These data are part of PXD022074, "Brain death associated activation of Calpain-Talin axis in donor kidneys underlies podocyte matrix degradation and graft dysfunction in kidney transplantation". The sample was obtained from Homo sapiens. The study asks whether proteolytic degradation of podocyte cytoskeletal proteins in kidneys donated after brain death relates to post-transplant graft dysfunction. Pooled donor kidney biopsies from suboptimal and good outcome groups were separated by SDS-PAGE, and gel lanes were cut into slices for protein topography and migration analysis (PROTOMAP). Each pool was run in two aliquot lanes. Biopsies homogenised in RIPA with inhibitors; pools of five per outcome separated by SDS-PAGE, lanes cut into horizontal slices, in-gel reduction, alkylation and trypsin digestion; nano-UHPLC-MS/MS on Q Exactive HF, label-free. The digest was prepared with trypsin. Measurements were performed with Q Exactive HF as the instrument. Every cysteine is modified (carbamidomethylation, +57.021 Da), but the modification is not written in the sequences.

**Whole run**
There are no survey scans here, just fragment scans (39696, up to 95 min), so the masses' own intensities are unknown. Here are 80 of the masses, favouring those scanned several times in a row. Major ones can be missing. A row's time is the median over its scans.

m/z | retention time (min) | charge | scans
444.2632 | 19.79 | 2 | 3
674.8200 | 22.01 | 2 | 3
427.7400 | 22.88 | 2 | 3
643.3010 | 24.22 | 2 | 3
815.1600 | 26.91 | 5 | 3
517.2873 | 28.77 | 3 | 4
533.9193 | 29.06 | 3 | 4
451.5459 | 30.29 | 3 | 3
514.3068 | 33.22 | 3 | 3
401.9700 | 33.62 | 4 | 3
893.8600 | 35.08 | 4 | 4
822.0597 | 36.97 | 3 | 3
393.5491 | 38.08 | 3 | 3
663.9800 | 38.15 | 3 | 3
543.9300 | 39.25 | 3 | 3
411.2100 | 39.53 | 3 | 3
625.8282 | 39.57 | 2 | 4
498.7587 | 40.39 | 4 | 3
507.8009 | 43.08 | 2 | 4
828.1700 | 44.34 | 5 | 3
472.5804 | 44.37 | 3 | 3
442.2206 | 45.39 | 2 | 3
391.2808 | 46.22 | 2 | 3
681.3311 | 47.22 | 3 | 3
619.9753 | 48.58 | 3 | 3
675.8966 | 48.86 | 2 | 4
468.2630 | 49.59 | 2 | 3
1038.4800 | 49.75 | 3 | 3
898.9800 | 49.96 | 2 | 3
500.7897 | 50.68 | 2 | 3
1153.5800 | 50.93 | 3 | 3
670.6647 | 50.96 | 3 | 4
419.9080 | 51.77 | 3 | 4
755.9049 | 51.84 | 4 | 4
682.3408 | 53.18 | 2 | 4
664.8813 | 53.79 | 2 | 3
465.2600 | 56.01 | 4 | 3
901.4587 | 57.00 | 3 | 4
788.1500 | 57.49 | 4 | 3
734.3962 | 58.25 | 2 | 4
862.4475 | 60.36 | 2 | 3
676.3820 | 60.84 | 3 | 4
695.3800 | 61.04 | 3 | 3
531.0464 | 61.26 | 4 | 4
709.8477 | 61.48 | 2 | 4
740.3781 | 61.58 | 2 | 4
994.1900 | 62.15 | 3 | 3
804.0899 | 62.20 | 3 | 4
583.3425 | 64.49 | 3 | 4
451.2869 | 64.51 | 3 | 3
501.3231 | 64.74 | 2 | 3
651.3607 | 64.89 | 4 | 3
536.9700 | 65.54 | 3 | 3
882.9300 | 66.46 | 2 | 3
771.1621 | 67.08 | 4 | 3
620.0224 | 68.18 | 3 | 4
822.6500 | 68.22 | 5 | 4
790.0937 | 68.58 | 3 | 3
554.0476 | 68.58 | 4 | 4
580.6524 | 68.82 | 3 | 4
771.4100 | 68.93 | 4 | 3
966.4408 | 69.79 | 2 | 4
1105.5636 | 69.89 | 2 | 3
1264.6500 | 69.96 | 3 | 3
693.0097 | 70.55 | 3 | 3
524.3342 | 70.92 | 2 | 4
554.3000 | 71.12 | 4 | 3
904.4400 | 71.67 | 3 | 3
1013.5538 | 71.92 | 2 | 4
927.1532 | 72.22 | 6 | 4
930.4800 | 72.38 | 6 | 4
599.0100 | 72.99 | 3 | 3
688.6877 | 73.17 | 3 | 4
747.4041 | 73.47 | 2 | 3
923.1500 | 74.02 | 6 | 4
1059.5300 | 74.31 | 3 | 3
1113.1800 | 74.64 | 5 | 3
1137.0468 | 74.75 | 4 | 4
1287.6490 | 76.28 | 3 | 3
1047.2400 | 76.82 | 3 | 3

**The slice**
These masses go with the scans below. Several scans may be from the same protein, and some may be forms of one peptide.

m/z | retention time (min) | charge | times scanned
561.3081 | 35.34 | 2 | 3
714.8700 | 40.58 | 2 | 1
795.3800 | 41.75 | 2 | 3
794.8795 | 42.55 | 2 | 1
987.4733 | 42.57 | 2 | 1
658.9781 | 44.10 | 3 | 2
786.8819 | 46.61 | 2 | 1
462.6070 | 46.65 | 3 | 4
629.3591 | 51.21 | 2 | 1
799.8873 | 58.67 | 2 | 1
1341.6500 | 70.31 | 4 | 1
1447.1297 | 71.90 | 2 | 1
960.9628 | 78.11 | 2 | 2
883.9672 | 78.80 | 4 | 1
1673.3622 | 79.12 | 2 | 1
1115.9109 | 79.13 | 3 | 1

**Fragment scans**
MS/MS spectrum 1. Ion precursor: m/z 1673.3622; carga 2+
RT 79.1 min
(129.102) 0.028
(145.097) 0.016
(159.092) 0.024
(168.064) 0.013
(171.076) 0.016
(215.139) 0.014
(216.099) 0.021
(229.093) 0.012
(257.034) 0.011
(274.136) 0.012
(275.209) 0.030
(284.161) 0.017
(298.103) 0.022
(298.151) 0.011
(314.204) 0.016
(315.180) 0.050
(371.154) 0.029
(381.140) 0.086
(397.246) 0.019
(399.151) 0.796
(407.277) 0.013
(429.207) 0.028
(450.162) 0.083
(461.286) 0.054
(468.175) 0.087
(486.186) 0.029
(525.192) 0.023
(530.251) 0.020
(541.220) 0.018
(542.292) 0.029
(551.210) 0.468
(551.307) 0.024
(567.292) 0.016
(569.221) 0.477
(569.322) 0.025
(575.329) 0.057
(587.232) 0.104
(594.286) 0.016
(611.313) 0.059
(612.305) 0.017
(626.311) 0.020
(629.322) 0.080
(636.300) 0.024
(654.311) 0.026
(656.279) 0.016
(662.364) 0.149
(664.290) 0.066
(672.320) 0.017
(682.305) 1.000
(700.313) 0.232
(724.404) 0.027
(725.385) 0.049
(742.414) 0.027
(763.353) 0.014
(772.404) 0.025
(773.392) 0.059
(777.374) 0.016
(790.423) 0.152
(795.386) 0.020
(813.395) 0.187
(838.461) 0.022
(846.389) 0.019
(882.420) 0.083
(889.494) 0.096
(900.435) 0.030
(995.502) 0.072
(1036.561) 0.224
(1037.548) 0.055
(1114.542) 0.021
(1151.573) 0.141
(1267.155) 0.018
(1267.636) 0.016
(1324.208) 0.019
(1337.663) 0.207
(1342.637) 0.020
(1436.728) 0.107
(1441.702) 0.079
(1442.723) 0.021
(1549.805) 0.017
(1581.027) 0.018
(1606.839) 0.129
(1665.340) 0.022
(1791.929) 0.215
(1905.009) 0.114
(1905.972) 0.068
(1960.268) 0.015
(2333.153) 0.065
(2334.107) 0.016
What each peak is:
- y2, 275.21
- y3, 461.29
- y4, 575.33
- y5, 662.36
- y6, 790.42
- y7, 889.49
- y8, 1036.56
- y9, 1151.57
- y10, 1337.66
- y11, 1436.73
- y12, 1549.81
- y13, 1606.84
- y15, 1791.93
- y16, 1905.01
- y22(2+), 1267.16
- b3, 298.10
- b4, 399.15
- b5, 486.19
- b6, 587.23
- b7, 700.31
- b8, 813.40
- b9, 900.44
- b11, 1114.54
- b13, 1342.64
- b14, 1441.70
- y1-H2O, 129.10
- y6-H2O, 772.40
- y6-NH3, 773.39
- b4-H2O, 381.14
- b5-H2O, 468.18
- b6-H2O, 569.22
- b7-H2O, 682.31
- b8-H2O, 795.39
- b9-H2O, 882.42
- b10-H2O, 995.50
- a4, 371.15
- a7, 672.32
- int. TI, 215.14
- int. TN, 216.10
- int. NN, 229.09
- int. WK, 315.18
- int. TNNV, 429.21
- immonium W, 159.09
Call: [Gln->pyro-Glu]-QDATSTIISITNNVIGQGLVWDFVQSNWKK [0.99]
Source protein: Aminopeptidase N (ANPEP, P15144)

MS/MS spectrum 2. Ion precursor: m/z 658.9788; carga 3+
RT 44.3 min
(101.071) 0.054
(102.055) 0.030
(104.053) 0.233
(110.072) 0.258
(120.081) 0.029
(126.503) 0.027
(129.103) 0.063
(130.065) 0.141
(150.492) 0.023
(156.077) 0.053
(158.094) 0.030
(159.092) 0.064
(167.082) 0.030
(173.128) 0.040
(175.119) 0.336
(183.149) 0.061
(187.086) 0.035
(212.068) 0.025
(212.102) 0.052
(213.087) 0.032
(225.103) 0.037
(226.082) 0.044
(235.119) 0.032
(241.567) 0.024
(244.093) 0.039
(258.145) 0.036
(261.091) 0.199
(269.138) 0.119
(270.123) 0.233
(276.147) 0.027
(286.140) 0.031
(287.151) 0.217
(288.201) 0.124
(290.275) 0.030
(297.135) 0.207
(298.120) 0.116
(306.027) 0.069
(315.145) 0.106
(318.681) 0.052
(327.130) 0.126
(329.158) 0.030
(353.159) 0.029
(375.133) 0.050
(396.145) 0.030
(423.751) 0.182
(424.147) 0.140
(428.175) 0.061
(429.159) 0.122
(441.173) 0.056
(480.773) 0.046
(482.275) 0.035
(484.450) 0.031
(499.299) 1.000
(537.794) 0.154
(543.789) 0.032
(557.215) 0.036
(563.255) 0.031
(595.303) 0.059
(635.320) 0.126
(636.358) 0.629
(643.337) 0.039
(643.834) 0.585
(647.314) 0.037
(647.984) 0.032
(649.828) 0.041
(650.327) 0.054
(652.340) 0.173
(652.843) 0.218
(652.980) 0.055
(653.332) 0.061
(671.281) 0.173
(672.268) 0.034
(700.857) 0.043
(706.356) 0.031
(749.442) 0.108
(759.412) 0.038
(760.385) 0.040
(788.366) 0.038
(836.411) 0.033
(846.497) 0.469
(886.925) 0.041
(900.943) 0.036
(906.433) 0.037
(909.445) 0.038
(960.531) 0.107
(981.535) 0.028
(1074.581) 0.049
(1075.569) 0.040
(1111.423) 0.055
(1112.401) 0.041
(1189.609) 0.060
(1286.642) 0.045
What each peak is:
- y1, 175.12
- y2, 288.20
- y4, 499.30
- y5, 636.36
- y5(2+), 318.68
- y6, 749.44
- y7, 846.50
- y7(2+), 423.75
- y8, 960.53
- y8(2+), 480.77
- y9, 1074.58
- y9(2+), 537.79
- y10, 1189.61
- y10(2+), 595.30
- y11(2+), 643.83
- y12(2+), 700.86
- b2, 315.15
- y1-NH3, 158.09
- y4-NH3, 482.28
- y11-NH3(2+), 635.32
- b2-H2O, 297.14
- b2-NH3, 298.12
- b3-H2O, 428.18
- b3-NH3, 429.16
- b4-H2O, 557.22
- b9-H2O, 1111.42
- b9-NH3, 1112.40
- a1, 101.07
- a2, 287.15
- parent-H2O(3+), 652.98
- int. NP, 212.10
- int. PN[Deamidated], 213.09
- int. EN-H2O, 226.08
- int. HP, 235.12
- int. EN, 244.09
- int. ME, 261.09
- int. NPN[Deamidated], 327.13
- int. MEN, 375.13
- int. NPN[Deamidated]N, 441.17
- immonium E, 102.06
- immonium M, 104.05
- immonium H, 110.07
- immonium W, 159.09
Call: QWMENPN[Deamidated]NNPIHPNLR [0.98]
Source protein: Aminopeptidase N (ANPEP, P15144)

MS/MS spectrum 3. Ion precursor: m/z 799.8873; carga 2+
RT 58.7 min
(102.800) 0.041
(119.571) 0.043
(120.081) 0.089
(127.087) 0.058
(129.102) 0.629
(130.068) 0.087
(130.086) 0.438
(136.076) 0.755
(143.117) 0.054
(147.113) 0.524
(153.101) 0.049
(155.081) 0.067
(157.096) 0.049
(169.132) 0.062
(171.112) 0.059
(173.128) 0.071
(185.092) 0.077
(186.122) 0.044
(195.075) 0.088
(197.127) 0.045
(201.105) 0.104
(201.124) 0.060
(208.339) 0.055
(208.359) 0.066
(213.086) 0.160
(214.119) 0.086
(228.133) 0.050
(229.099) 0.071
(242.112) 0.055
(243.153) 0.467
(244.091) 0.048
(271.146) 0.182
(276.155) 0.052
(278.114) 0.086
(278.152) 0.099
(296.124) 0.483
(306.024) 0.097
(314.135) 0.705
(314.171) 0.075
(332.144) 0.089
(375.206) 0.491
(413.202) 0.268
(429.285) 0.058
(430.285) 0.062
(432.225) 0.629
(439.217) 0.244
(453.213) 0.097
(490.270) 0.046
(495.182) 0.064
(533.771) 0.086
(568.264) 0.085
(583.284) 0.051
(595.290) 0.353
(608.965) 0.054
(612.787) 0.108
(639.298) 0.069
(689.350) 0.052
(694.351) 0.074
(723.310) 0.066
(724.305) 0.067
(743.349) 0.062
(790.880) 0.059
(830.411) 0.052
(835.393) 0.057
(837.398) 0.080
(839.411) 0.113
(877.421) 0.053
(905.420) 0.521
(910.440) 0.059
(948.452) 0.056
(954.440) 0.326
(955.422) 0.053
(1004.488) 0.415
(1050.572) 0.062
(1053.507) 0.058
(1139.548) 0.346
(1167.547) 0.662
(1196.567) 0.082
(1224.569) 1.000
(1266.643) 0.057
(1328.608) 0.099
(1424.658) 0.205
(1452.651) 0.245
What each peak is:
- y1, 147.11
- y2, 278.15
- y3, 375.21
- y4, 432.23
- y5, 595.29
- y6, 694.35
- y8, 910.44
- y9(2+), 533.77
- y11, 1328.61
- b2, 271.15
- b5, 689.35
- b7, 905.42
- b7(2+), 453.21
- b8, 1004.49
- b9, 1167.55
- b10, 1224.57
- b10(2+), 612.79
- b12, 1452.65
- y1-H2O, 129.10
- y1-NH3, 130.09
- a2, 243.15
- a7, 877.42
- a9, 1139.55
- a10, 1196.57
- a12, 1424.66
- parent-H2O(2+), 790.88
- int. GP-CO, 127.09
- int. GP, 155.08
- int. PM-CO, 201.11
- int. PM, 229.10
- immonium F, 120.08
- immonium Y, 136.08
Call: [Delta:H(2)C(2)]-LMFDRSEVYGPMK [0.70]
Source protein: Aminopeptidase N (ANPEP, P15144), if the peptide is right

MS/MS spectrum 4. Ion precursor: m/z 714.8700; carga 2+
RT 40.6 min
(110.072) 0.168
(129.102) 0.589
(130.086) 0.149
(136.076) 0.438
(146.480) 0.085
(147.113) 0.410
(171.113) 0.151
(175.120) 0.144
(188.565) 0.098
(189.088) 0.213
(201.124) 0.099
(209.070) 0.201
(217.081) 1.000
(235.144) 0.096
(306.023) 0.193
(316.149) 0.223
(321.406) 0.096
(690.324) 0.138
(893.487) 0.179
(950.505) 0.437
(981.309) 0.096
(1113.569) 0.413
What each peak is:
- y1, 147.11
- y7, 893.49
- y8, 950.51
- y9, 1113.57
- b2, 217.08
- b3, 316.15
- y1-H2O, 129.10
- y1-NH3, 130.09
- a2, 189.09
- immonium Y, 136.08
Call: SEVYGPMKNYLK [0.90]
Source protein: Aminopeptidase N (ANPEP, P15144)

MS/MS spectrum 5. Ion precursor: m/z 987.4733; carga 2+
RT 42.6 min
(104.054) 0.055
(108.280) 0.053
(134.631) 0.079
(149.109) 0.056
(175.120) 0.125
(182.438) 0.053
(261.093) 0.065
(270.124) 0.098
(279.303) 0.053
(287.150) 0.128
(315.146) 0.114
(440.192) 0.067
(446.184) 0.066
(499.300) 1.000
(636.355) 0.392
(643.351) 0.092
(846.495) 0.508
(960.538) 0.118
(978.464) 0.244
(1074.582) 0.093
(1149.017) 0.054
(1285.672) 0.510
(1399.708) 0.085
Against scan 2, this peptide measures about 0.98 Da lighter. The peaks in common include that scan's b2, y1, y4, y5, y7, y8 and y9. Shifted by that mass, divided by the ion's charge: that scan's y11(2+) to 643.35.
What each peak is:
- y1, 175.12
- y4, 499.30
- y5, 636.36
- y7, 846.50
- y8, 960.54
- y9, 1074.58
- y11, 1285.67
- y11(2+), 643.35
- y12, 1399.71
- b2, 315.15
- b3, 446.18
- a2, 287.15
- parent-H2O(2+), 978.46
- int. ME, 261.09
- int. NPNN, 440.19
- immonium M, 104.05
Call: QWMENPNNNPIHPNLR [0.99]
Source protein: Aminopeptidase N (ANPEP, P15144)

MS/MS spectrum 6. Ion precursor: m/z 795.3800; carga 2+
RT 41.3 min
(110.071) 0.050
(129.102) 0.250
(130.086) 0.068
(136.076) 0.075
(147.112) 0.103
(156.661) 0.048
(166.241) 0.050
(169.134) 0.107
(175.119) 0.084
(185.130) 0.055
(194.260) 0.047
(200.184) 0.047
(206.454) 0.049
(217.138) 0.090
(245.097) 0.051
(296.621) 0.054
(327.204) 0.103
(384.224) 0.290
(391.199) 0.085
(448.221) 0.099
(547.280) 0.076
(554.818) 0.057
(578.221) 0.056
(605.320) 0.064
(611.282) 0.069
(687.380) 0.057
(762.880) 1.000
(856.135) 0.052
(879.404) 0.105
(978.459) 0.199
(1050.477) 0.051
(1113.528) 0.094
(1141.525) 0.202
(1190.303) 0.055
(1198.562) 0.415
What each peak is:
- y1, 147.11
- y3, 391.20
- y4, 448.22
- y5, 611.28
- b7, 879.40
- b8, 978.46
- b9, 1141.53
- b10, 1198.56
- y1-H2O, 129.10
- y1-NH3, 130.09
- y3-CH4SO, 327.20
- y4-CH4SO, 384.22
- a2, 217.14
- a9, 1113.53
- parent-CH4SO(2+), 762.88
- immonium Y, 136.08
Call: LMFDRSEVYGPM[Oxidation]K with an M+1 precursor [0.70]; else LMFDRSEVYGP[Oxidation]MK with an M+1 precursor [0.20]
The site of the modification is ambiguous.
Source protein: Aminopeptidase N (ANPEP, P15144)

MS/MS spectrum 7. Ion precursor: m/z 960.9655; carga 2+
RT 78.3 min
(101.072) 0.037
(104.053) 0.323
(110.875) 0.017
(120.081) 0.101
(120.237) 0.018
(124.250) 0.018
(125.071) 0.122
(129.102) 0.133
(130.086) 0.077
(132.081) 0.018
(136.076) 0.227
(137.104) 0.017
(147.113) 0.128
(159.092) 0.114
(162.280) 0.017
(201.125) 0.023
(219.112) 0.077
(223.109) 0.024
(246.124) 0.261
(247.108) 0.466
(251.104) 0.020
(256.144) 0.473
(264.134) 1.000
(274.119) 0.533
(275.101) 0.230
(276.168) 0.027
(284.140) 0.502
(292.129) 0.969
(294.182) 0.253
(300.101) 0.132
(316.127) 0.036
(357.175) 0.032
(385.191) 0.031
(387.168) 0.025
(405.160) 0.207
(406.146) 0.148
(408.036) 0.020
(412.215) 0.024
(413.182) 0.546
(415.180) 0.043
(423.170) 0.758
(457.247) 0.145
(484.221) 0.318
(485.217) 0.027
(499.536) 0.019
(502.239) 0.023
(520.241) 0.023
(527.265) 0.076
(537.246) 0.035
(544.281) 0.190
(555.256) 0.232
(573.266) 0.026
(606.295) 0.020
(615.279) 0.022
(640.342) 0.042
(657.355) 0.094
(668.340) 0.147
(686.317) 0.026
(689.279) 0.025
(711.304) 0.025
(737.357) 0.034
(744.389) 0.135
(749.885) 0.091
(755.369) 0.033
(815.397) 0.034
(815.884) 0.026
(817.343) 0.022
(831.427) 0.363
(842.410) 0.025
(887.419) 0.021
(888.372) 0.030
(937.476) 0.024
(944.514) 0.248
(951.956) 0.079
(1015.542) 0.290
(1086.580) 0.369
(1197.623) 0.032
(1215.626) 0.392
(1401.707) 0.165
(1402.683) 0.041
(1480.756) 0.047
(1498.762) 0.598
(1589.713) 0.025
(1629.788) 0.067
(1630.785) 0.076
What each peak is:
- y1, 147.11
- y2, 294.18
- y3, 457.25
- y4, 544.28
- y5, 657.36
- y6, 744.39
- y7, 831.43
- y8, 944.51
- y9, 1015.54
- y10, 1086.58
- y11, 1215.63
- y12, 1401.71
- y13, 1498.76
- y13(2+), 749.89
- y14, 1629.79
- y14(2+), 815.40
- b2, 292.13
- b3, 423.17
- y1-H2O, 129.10
- y1-NH3, 130.09
- y2-H2O, 276.17
- y5-NH3, 640.34
- y11-H2O, 1197.62
- y13-H2O, 1480.76
- b2-H2O, 274.12
- b2-NH3, 275.10
- b3-H2O, 405.16
- b3-NH3, 406.15
- b5-NH3, 689.28
- b6-H2O, 817.34
- b7-H2O, 888.37
- a1, 101.07
- a2, 264.13
- parent-H2O(2+), 951.96
- int. LS, 201.13
- int. SY-CO, 223.11
- int. SY, 251.10
- int. PW-CO, 256.14
- int. PW, 284.14
- int. WE, 316.13
- int. WEA, 387.17
- int. PWE, 413.18
- int. MPW, 415.18
- int. PWEA, 484.22
- int. PWEAA, 555.26
- int. PWEAAL, 668.34
- immonium M, 104.05
- immonium F, 120.08
- immonium Y, 136.08
- immonium W, 159.09
- y14 M+1, 1630.79
Call: QYMPWEAALSSLSYFK [0.99]
Source protein: Aminopeptidase N (ANPEP, P15144)

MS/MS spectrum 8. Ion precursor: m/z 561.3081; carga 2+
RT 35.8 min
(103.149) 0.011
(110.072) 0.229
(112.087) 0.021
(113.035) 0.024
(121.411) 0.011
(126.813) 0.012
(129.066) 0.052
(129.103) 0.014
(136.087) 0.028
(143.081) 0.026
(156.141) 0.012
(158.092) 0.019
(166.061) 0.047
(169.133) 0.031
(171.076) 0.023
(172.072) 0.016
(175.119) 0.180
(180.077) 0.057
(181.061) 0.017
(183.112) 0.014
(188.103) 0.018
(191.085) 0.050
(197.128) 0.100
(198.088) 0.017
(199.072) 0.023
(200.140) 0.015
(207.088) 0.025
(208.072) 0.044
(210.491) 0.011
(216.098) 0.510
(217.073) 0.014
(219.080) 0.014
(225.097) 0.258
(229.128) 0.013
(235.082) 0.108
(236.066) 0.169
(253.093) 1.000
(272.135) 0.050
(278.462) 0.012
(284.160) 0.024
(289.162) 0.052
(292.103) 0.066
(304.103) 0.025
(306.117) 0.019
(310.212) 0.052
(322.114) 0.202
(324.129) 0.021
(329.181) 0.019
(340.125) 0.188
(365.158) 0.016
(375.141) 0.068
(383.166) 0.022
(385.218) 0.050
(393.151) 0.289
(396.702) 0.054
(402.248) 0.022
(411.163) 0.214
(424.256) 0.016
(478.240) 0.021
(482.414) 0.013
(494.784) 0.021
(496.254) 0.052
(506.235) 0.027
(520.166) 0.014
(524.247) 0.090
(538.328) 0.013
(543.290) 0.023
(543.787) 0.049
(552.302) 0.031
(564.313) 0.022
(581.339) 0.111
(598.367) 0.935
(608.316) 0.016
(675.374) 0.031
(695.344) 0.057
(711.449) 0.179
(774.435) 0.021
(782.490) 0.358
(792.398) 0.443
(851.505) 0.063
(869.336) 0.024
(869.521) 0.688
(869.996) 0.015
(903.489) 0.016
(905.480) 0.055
What each peak is:
- y1, 175.12
- y2, 289.16
- y3, 402.25
- y5, 598.37
- y6, 711.45
- y7, 782.49
- y8, 869.52
- b2, 253.09
- b3, 340.13
- b4, 411.16
- b5, 524.25
- y1-NH3, 158.09
- y2-NH3, 272.14
- y3-NH3, 385.22
- y5-NH3, 581.34
- y8-H2O, 851.51
- y9-H2O(2+), 494.78
- b2-H2O, 235.08
- b3-H2O, 322.11
- b4-H2O, 393.15
- b5-H2O, 506.24
- a2, 225.10
- a4, 383.17
- a5, 496.25
- parent-H2O(2+), 552.30
- int. PV-CO, 169.13
- int. PV, 197.13
- int. IPV, 310.21
- int. PVIN, 424.26
- immonium H, 110.07
- immonium R-NH3, 112.09
Call: DHSAIPVINR [0.99]
Source protein: Aminopeptidase N (ANPEP, P15144)

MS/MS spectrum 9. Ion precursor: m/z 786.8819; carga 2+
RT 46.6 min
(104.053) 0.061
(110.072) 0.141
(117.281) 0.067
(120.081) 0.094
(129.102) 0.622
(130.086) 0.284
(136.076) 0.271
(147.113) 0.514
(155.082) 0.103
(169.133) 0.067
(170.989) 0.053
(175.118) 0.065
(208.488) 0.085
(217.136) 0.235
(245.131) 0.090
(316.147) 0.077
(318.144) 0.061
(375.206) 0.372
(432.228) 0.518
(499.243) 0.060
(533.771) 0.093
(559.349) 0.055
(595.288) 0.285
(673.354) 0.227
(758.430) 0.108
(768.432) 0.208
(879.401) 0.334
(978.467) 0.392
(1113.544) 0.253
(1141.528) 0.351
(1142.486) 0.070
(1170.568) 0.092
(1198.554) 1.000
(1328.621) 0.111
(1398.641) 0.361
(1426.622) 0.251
What each peak is:
- y1, 147.11
- y3, 375.21
- y4, 432.23
- y5, 595.29
- y9(2+), 533.77
- y11, 1328.62
- b2, 245.13
- b7, 879.40
- b8, 978.47
- b9, 1141.53
- b10, 1198.55
- y1-H2O, 129.10
- y1-NH3, 130.09
- a2, 217.14
- a9, 1113.54
- int. GP, 155.08
- int. SEV, 316.15
- int. YGP, 318.14
- immonium M, 104.05
- immonium F, 120.08
- immonium Y, 136.08
Call: LMFDRSEVYGPMK [0.99]
Source protein: Aminopeptidase N (ANPEP, P15144)

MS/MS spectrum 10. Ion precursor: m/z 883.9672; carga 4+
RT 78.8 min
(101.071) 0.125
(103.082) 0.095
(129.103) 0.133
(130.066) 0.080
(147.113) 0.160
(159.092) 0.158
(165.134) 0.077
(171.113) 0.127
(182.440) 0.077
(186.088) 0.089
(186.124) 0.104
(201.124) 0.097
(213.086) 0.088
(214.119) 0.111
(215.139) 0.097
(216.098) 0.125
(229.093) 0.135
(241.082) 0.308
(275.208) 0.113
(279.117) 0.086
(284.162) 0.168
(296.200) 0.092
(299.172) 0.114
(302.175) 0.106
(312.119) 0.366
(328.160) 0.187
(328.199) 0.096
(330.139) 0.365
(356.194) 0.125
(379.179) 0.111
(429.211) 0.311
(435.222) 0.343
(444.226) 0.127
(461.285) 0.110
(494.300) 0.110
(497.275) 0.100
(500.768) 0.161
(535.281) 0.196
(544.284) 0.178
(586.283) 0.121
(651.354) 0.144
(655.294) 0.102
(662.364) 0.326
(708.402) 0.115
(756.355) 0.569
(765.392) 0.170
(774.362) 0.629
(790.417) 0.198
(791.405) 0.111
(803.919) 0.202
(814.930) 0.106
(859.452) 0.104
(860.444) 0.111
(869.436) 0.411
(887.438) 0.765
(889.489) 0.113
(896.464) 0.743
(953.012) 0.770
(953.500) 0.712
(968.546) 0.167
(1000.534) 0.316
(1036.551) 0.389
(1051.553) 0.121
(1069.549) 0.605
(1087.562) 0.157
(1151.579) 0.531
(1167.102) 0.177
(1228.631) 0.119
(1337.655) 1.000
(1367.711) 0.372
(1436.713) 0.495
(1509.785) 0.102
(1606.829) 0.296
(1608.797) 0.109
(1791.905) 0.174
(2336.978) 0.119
Relative to scan 1, this peptide measures about 187.13 Da heavier. Shared peaks include scan 1's y6, y7, y8, y9, y10, y11, y13 and y15. Shifted by that mass: that scan's b4 to 586.28 (b5 here), b6 to 774.36 (b7 here), b7 to 887.44 (b8 here), b8 to 1000.53 (b9 here), b9 to 1087.56 (b10 here).
What each peak is:
- y1, 147.11
- y2, 275.21
- y3, 461.29
- y5, 662.36
- y6, 790.42
- y7, 889.49
- y8, 1036.55
- y9, 1151.58
- y10, 1337.66
- y11, 1436.71
- y13, 1606.83
- y13(2+), 803.92
- y15, 1791.91
- y15(2+), 896.46
- y16(2+), 953.01
- y20(2+), 1167.10
- b1, 171.11
- b2, 299.17
- b5, 586.28
- b7, 774.36
- b8, 887.44
- b8(2+), 444.23
- b9, 1000.53
- b9(2+), 500.77
- b10, 1087.56
- b10(2+), 544.28
- b12(2+), 651.35
- b14(2+), 765.39
- b15(2+), 814.93
- y1-H2O, 129.10
- y14-NH3(2+), 859.45
- b6-H2O, 655.29
- b6-H2O(2+), 328.16
- b7-H2O, 756.36
- b7-NH3(2+), 379.18
- b8-H2O, 869.44
- b8-H2O(2+), 435.22
- b10-H2O, 1069.55
- b10-H2O(2+), 535.28
- int. GQ, 186.09
- int. NV-CO, 186.12
- int. IS, 201.12
- int. NV, 214.12
- int. TI, 215.14
- int. TN, 216.10
- int. NN, 229.09
- int. TNN, 330.14
- int. IGQG, 356.19
- int. TNNV, 429.21
- immonium Q, 101.07
- immonium W, 159.09
Call: [Acetyl]-KQDATSTIISITNNVIGQGLVWDFVQSNWKK [0.85]
Source protein: Aminopeptidase N (ANPEP, P15144)

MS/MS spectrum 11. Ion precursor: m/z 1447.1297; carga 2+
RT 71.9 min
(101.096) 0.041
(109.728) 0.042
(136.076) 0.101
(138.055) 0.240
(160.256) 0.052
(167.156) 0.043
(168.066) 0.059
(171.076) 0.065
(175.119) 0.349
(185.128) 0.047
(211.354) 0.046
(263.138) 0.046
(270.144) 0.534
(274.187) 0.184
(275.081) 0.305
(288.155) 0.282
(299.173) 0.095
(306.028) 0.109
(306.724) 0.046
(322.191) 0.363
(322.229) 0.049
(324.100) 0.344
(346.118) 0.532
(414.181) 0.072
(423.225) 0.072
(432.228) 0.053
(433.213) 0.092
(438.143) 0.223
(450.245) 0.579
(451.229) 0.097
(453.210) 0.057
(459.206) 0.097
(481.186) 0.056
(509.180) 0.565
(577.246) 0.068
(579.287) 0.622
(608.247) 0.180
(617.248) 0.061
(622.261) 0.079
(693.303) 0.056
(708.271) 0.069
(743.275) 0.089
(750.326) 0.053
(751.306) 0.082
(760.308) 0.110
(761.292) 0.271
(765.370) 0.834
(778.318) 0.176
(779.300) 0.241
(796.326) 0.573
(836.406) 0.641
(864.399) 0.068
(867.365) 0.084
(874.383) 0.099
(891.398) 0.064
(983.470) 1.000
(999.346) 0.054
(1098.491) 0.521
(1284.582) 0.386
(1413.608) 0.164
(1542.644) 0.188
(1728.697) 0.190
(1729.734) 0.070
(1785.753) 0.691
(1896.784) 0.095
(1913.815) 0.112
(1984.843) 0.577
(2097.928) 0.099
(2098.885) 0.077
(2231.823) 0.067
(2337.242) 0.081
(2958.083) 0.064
What each peak is:
- y1, 175.12
- y2, 322.19
- y3, 450.25
- y4, 579.29
- y5, 765.37
- y6, 836.41
- y7, 983.47
- y8, 1098.49
- y9, 1284.58
- y10, 1413.61
- y11, 1542.64
- y13, 1728.70
- y14, 1785.75
- y15, 1913.82
- y16, 1984.84
- y17, 2097.93
- b3, 288.16
- b7, 796.33
- y15-NH3, 1896.78
- b2-H2O, 171.08
- b3-H2O, 270.14
- b4-H2O, 433.21
- b6-NH3, 708.27
- b7-H2O, 778.32
- b7-NH3, 779.30
- b8-H2O, 891.40
- int. AI, 185.13
- int. VY, 263.14
- int. CN, 275.08
- int. NAI, 299.17
- int. YC, 324.10
- int. CNA, 346.12
- int. YCN, 438.14
- int. YCNA, 509.18
- immonium Y, 136.08
Call: STVYCNAIAQGGEEEWDFAWEQFR [0.99]
Source protein: Aminopeptidase N (ANPEP, P15144)

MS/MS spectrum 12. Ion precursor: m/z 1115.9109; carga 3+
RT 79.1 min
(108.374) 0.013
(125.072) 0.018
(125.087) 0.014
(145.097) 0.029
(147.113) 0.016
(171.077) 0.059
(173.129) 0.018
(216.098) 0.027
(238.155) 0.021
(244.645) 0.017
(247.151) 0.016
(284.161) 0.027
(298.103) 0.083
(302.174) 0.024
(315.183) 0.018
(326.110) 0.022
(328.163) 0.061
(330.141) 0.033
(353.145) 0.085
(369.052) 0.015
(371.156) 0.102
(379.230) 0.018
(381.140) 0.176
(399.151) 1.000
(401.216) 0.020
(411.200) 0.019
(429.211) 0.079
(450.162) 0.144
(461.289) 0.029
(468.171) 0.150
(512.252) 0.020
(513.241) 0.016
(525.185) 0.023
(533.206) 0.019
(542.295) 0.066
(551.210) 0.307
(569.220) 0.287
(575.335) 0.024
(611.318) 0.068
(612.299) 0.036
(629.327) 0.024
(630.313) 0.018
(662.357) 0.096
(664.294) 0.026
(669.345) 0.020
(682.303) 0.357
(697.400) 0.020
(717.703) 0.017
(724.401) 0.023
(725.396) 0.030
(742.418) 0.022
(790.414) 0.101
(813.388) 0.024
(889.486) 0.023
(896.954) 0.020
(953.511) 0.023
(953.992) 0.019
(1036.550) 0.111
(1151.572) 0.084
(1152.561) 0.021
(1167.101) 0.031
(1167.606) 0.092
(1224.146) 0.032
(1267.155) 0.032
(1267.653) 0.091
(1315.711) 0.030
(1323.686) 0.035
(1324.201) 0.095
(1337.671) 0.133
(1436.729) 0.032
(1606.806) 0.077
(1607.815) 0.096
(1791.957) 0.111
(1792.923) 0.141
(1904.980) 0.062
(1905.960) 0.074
The same neutral mass as scan 1, in a different charge state and at about the same time. Shared peaks include that scan's y7, y8, y9, y10, y11, y13, y16 and y22(2+).
What each peak is:
- y1, 147.11
- y3, 461.29
- y4, 575.34
- y5, 662.36
- y6, 790.41
- y7, 889.49
- y8, 1036.55
- y9, 1151.57
- y10, 1337.67
- y10(2+), 669.35
- y11, 1436.73
- y13, 1606.81
- y16, 1904.98
- y20(2+), 1167.10
- y22(2+), 1267.16
- y23(2+), 1323.69
- b3, 298.10
- b4, 399.15
- b8, 813.39
- b4-H2O, 381.14
- b5-H2O, 468.17
- b6-H2O, 569.22
- b7-H2O, 682.30
- a4, 371.16
- int. TN, 216.10
- int. WK, 315.18
- int. NNV, 328.16
- int. TNN, 330.14
- int. TNNV, 429.21
- y22(2+) M+1, 1267.65
- y13 M+1, 1607.82
Call: [Gln->pyro-Glu]-QDATSTIISITNNVIGQGLVWDFVQSNWKK [0.99]
Source protein: Aminopeptidase N (ANPEP, P15144)

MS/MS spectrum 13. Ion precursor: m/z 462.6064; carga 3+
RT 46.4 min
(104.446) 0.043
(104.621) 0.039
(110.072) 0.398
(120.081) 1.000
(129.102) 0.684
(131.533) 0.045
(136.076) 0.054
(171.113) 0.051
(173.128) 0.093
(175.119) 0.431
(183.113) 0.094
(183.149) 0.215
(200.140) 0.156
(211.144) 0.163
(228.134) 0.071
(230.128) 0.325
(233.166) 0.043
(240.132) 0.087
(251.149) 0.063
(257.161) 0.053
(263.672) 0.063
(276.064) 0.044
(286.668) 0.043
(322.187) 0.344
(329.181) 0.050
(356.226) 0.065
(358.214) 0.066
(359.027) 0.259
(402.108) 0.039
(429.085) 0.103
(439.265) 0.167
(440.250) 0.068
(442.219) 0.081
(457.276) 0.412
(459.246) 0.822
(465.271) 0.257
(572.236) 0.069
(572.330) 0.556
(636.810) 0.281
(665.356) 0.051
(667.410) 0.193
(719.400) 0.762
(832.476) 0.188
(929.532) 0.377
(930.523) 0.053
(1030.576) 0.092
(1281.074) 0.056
What each peak is:
- y1, 175.12
- y2, 322.19
- y3, 459.25
- y3(2+), 230.13
- y4, 572.33
- y4(2+), 286.67
- y5, 719.40
- y6, 832.48
- y7, 929.53
- y7(2+), 465.27
- y8, 1030.58
- b2, 257.16
- b3, 356.23
- b4, 457.28
- b6, 667.41
- y3-NH3, 442.22
- b2-NH3, 240.13
- b2-H2O(2+), 120.08
- b4-H2O, 439.27
- b4-NH3, 440.25
- int. PL-CO, 183.15
- int. QV-CO, 200.14
- int. PL, 211.14
- int. QV, 228.13
- int. IH, 251.15
- int. QVT, 329.18
- int. PLF, 358.21
- immonium H, 110.07
Call: KQVTPLFIHFR [0.99]
Source protein: Aminopeptidase N (ANPEP, P15144)

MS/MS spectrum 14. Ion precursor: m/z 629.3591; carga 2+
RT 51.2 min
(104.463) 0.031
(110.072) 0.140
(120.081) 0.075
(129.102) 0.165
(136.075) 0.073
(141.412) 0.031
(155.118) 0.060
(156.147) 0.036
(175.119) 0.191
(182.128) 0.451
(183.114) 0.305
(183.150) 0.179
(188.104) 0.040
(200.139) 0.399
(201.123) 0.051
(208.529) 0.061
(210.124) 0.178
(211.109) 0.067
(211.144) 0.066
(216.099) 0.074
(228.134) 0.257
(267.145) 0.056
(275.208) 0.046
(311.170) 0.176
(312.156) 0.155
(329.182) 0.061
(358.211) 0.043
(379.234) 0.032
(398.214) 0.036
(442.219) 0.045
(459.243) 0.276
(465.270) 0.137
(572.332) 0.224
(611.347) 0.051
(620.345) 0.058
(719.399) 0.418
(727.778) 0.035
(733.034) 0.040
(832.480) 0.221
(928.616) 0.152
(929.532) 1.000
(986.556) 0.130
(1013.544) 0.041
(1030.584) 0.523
Against scan 13, the neutral mass is about 128.09 Da lighter. Recurring here: that scan's y1, y3, y4, y5, y6, y7, y7(2+) and y8. Shifted by that mass: scan 13's b3 to 228.13 (b2 here), b4 to 329.18 (b3 here).
What each peak is:
- y1, 175.12
- y3, 459.24
- y4, 572.33
- y5, 719.40
- y6, 832.48
- y7, 929.53
- y7(2+), 465.27
- y8, 1030.58
- b2, 228.13
- b3, 329.18
- y3-NH3, 442.22
- y8-NH3, 1013.54
- b2-H2O, 210.12
- b2-NH3, 211.11
- b3-H2O, 311.17
- b3-NH3, 312.16
- a2, 200.14
- parent-H2O(2+), 620.35
- int. VT-H2O, 183.11
- int. PL-CO, 183.15
- int. VT, 201.12
- int. PL, 211.14
- int. PLF, 358.21
- immonium H, 110.07
- immonium F, 120.08
Call: QVTPLFIHFR [0.99]
Source protein: Aminopeptidase N (ANPEP, P15144)

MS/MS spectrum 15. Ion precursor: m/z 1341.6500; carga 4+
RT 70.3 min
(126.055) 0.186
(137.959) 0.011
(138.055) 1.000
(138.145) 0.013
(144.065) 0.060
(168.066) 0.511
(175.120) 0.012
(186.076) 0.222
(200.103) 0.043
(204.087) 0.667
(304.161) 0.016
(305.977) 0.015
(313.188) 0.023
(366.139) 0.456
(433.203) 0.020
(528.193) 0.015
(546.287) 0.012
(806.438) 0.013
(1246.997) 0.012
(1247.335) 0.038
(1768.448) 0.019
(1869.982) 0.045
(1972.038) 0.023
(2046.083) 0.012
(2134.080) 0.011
What each peak is:
- y1, 175.12
- y2, 304.16
- y3, 433.20
- y4, 546.29
- y6, 806.44
- b2, 200.10
- b3, 313.19
- oxonium HexNAc fragment, 138.06
- oxonium HexNAc fragment, 144.07
- oxonium HexNAc-2H2O, 168.07
- oxonium HexNAc-H2O, 186.08
- oxonium HexNAc, 204.09
- oxonium HexHexNAc, 366.14
- oxonium Hex2HexNAc, 528.19
- Y1(3+), 1247.00
- Y0(2+), 1768.45
- Y1(3+) M+1, 1247.34
Call: AQIINDAFNLASAHKVPVTLALN[Glycan:HexNAc5Hex5]NTLFLIEER with an M+2 precursor [0.90]
Source protein: Aminopeptidase N (ANPEP, P15144)

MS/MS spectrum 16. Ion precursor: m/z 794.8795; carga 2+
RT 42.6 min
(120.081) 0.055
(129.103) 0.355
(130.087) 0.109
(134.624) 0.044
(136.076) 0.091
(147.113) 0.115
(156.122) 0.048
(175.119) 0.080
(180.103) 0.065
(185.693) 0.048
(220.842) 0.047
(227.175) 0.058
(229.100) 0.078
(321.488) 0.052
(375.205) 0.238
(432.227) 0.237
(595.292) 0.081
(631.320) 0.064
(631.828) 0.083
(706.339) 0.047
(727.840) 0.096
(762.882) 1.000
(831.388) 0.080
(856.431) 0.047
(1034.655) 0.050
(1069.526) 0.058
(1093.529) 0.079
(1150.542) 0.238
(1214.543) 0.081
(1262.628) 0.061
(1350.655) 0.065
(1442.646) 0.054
Compared with scan 9, the neutral mass is about 16.00 Da heavier. The peaks in common include scan 9's y1, y3, y4 and y5. Shifted by that mass: scan 9's b10 to 1214.54.
What each peak is:
- y1, 147.11
- y3, 375.21
- y4, 432.23
- y5, 595.29
- b10, 1214.54
- b12, 1442.65
- y1-H2O, 129.10
- y1-NH3, 130.09
- b9-CH4SO, 1093.53
- parent-CH4SO(2+), 762.88
- immonium F, 120.08
- immonium Y, 136.08
Call: LM[Oxidation]FDRSEVYGPMK [0.90]
Source protein: Aminopeptidase N (ANPEP, P15144)

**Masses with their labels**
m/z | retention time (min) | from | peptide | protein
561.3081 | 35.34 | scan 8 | DHSAIPVINR | ANPEP
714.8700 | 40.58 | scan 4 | SEVYGPMKNYLK | ANPEP
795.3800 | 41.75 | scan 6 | LMFDRSEVYGPM[Oxidation]K with an M+1 precursor (site uncertain) | ANPEP
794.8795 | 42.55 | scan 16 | LM[Oxidation]FDRSEVYGPMK | ANPEP
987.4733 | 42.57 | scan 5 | QWMENPNNNPIHPNLR | ANPEP
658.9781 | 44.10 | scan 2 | QWMENPN[Deamidated]NNPIHPNLR | ANPEP
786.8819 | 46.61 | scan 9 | LMFDRSEVYGPMK | ANPEP
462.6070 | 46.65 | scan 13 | KQVTPLFIHFR | ANPEP
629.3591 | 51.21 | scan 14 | QVTPLFIHFR | ANPEP
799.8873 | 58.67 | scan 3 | [Delta:H(2)C(2)]-LMFDRSEVYGPMK (uncertain) | ANPEP, if the peptide is right
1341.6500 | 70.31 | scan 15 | AQIINDAFNLASAHKVPVTLALN[Glycan:HexNAc5Hex5]NTLFLIEER with an M+2 precursor | ANPEP
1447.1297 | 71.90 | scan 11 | STVYCNAIAQGGEEEWDFAWEQFR | ANPEP
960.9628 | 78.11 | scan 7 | QYMPWEAALSSLSYFK | ANPEP
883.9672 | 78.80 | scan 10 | [Acetyl]-KQDATSTIISITNNVIGQGLVWDFVQSNWKK | ANPEP
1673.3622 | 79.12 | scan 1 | [Gln->pyro-Glu]-QDATSTIISITNNVIGQGLVWDFVQSNWKK | ANPEP
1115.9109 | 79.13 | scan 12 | [Gln->pyro-Glu]-QDATSTIISITNNVIGQGLVWDFVQSNWKK | ANPEP

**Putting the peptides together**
- Scans 1, 2, 4, 5, 6, 7, 8, 9, 10, 11, 12, 13, 14, 15 and 16: 11 peptides of Aminopeptidase N (ANPEP, P15144). These scans cover residues 649-734, 778-817 and 856-886 of its 967 residues. Scan 3 may belong here too.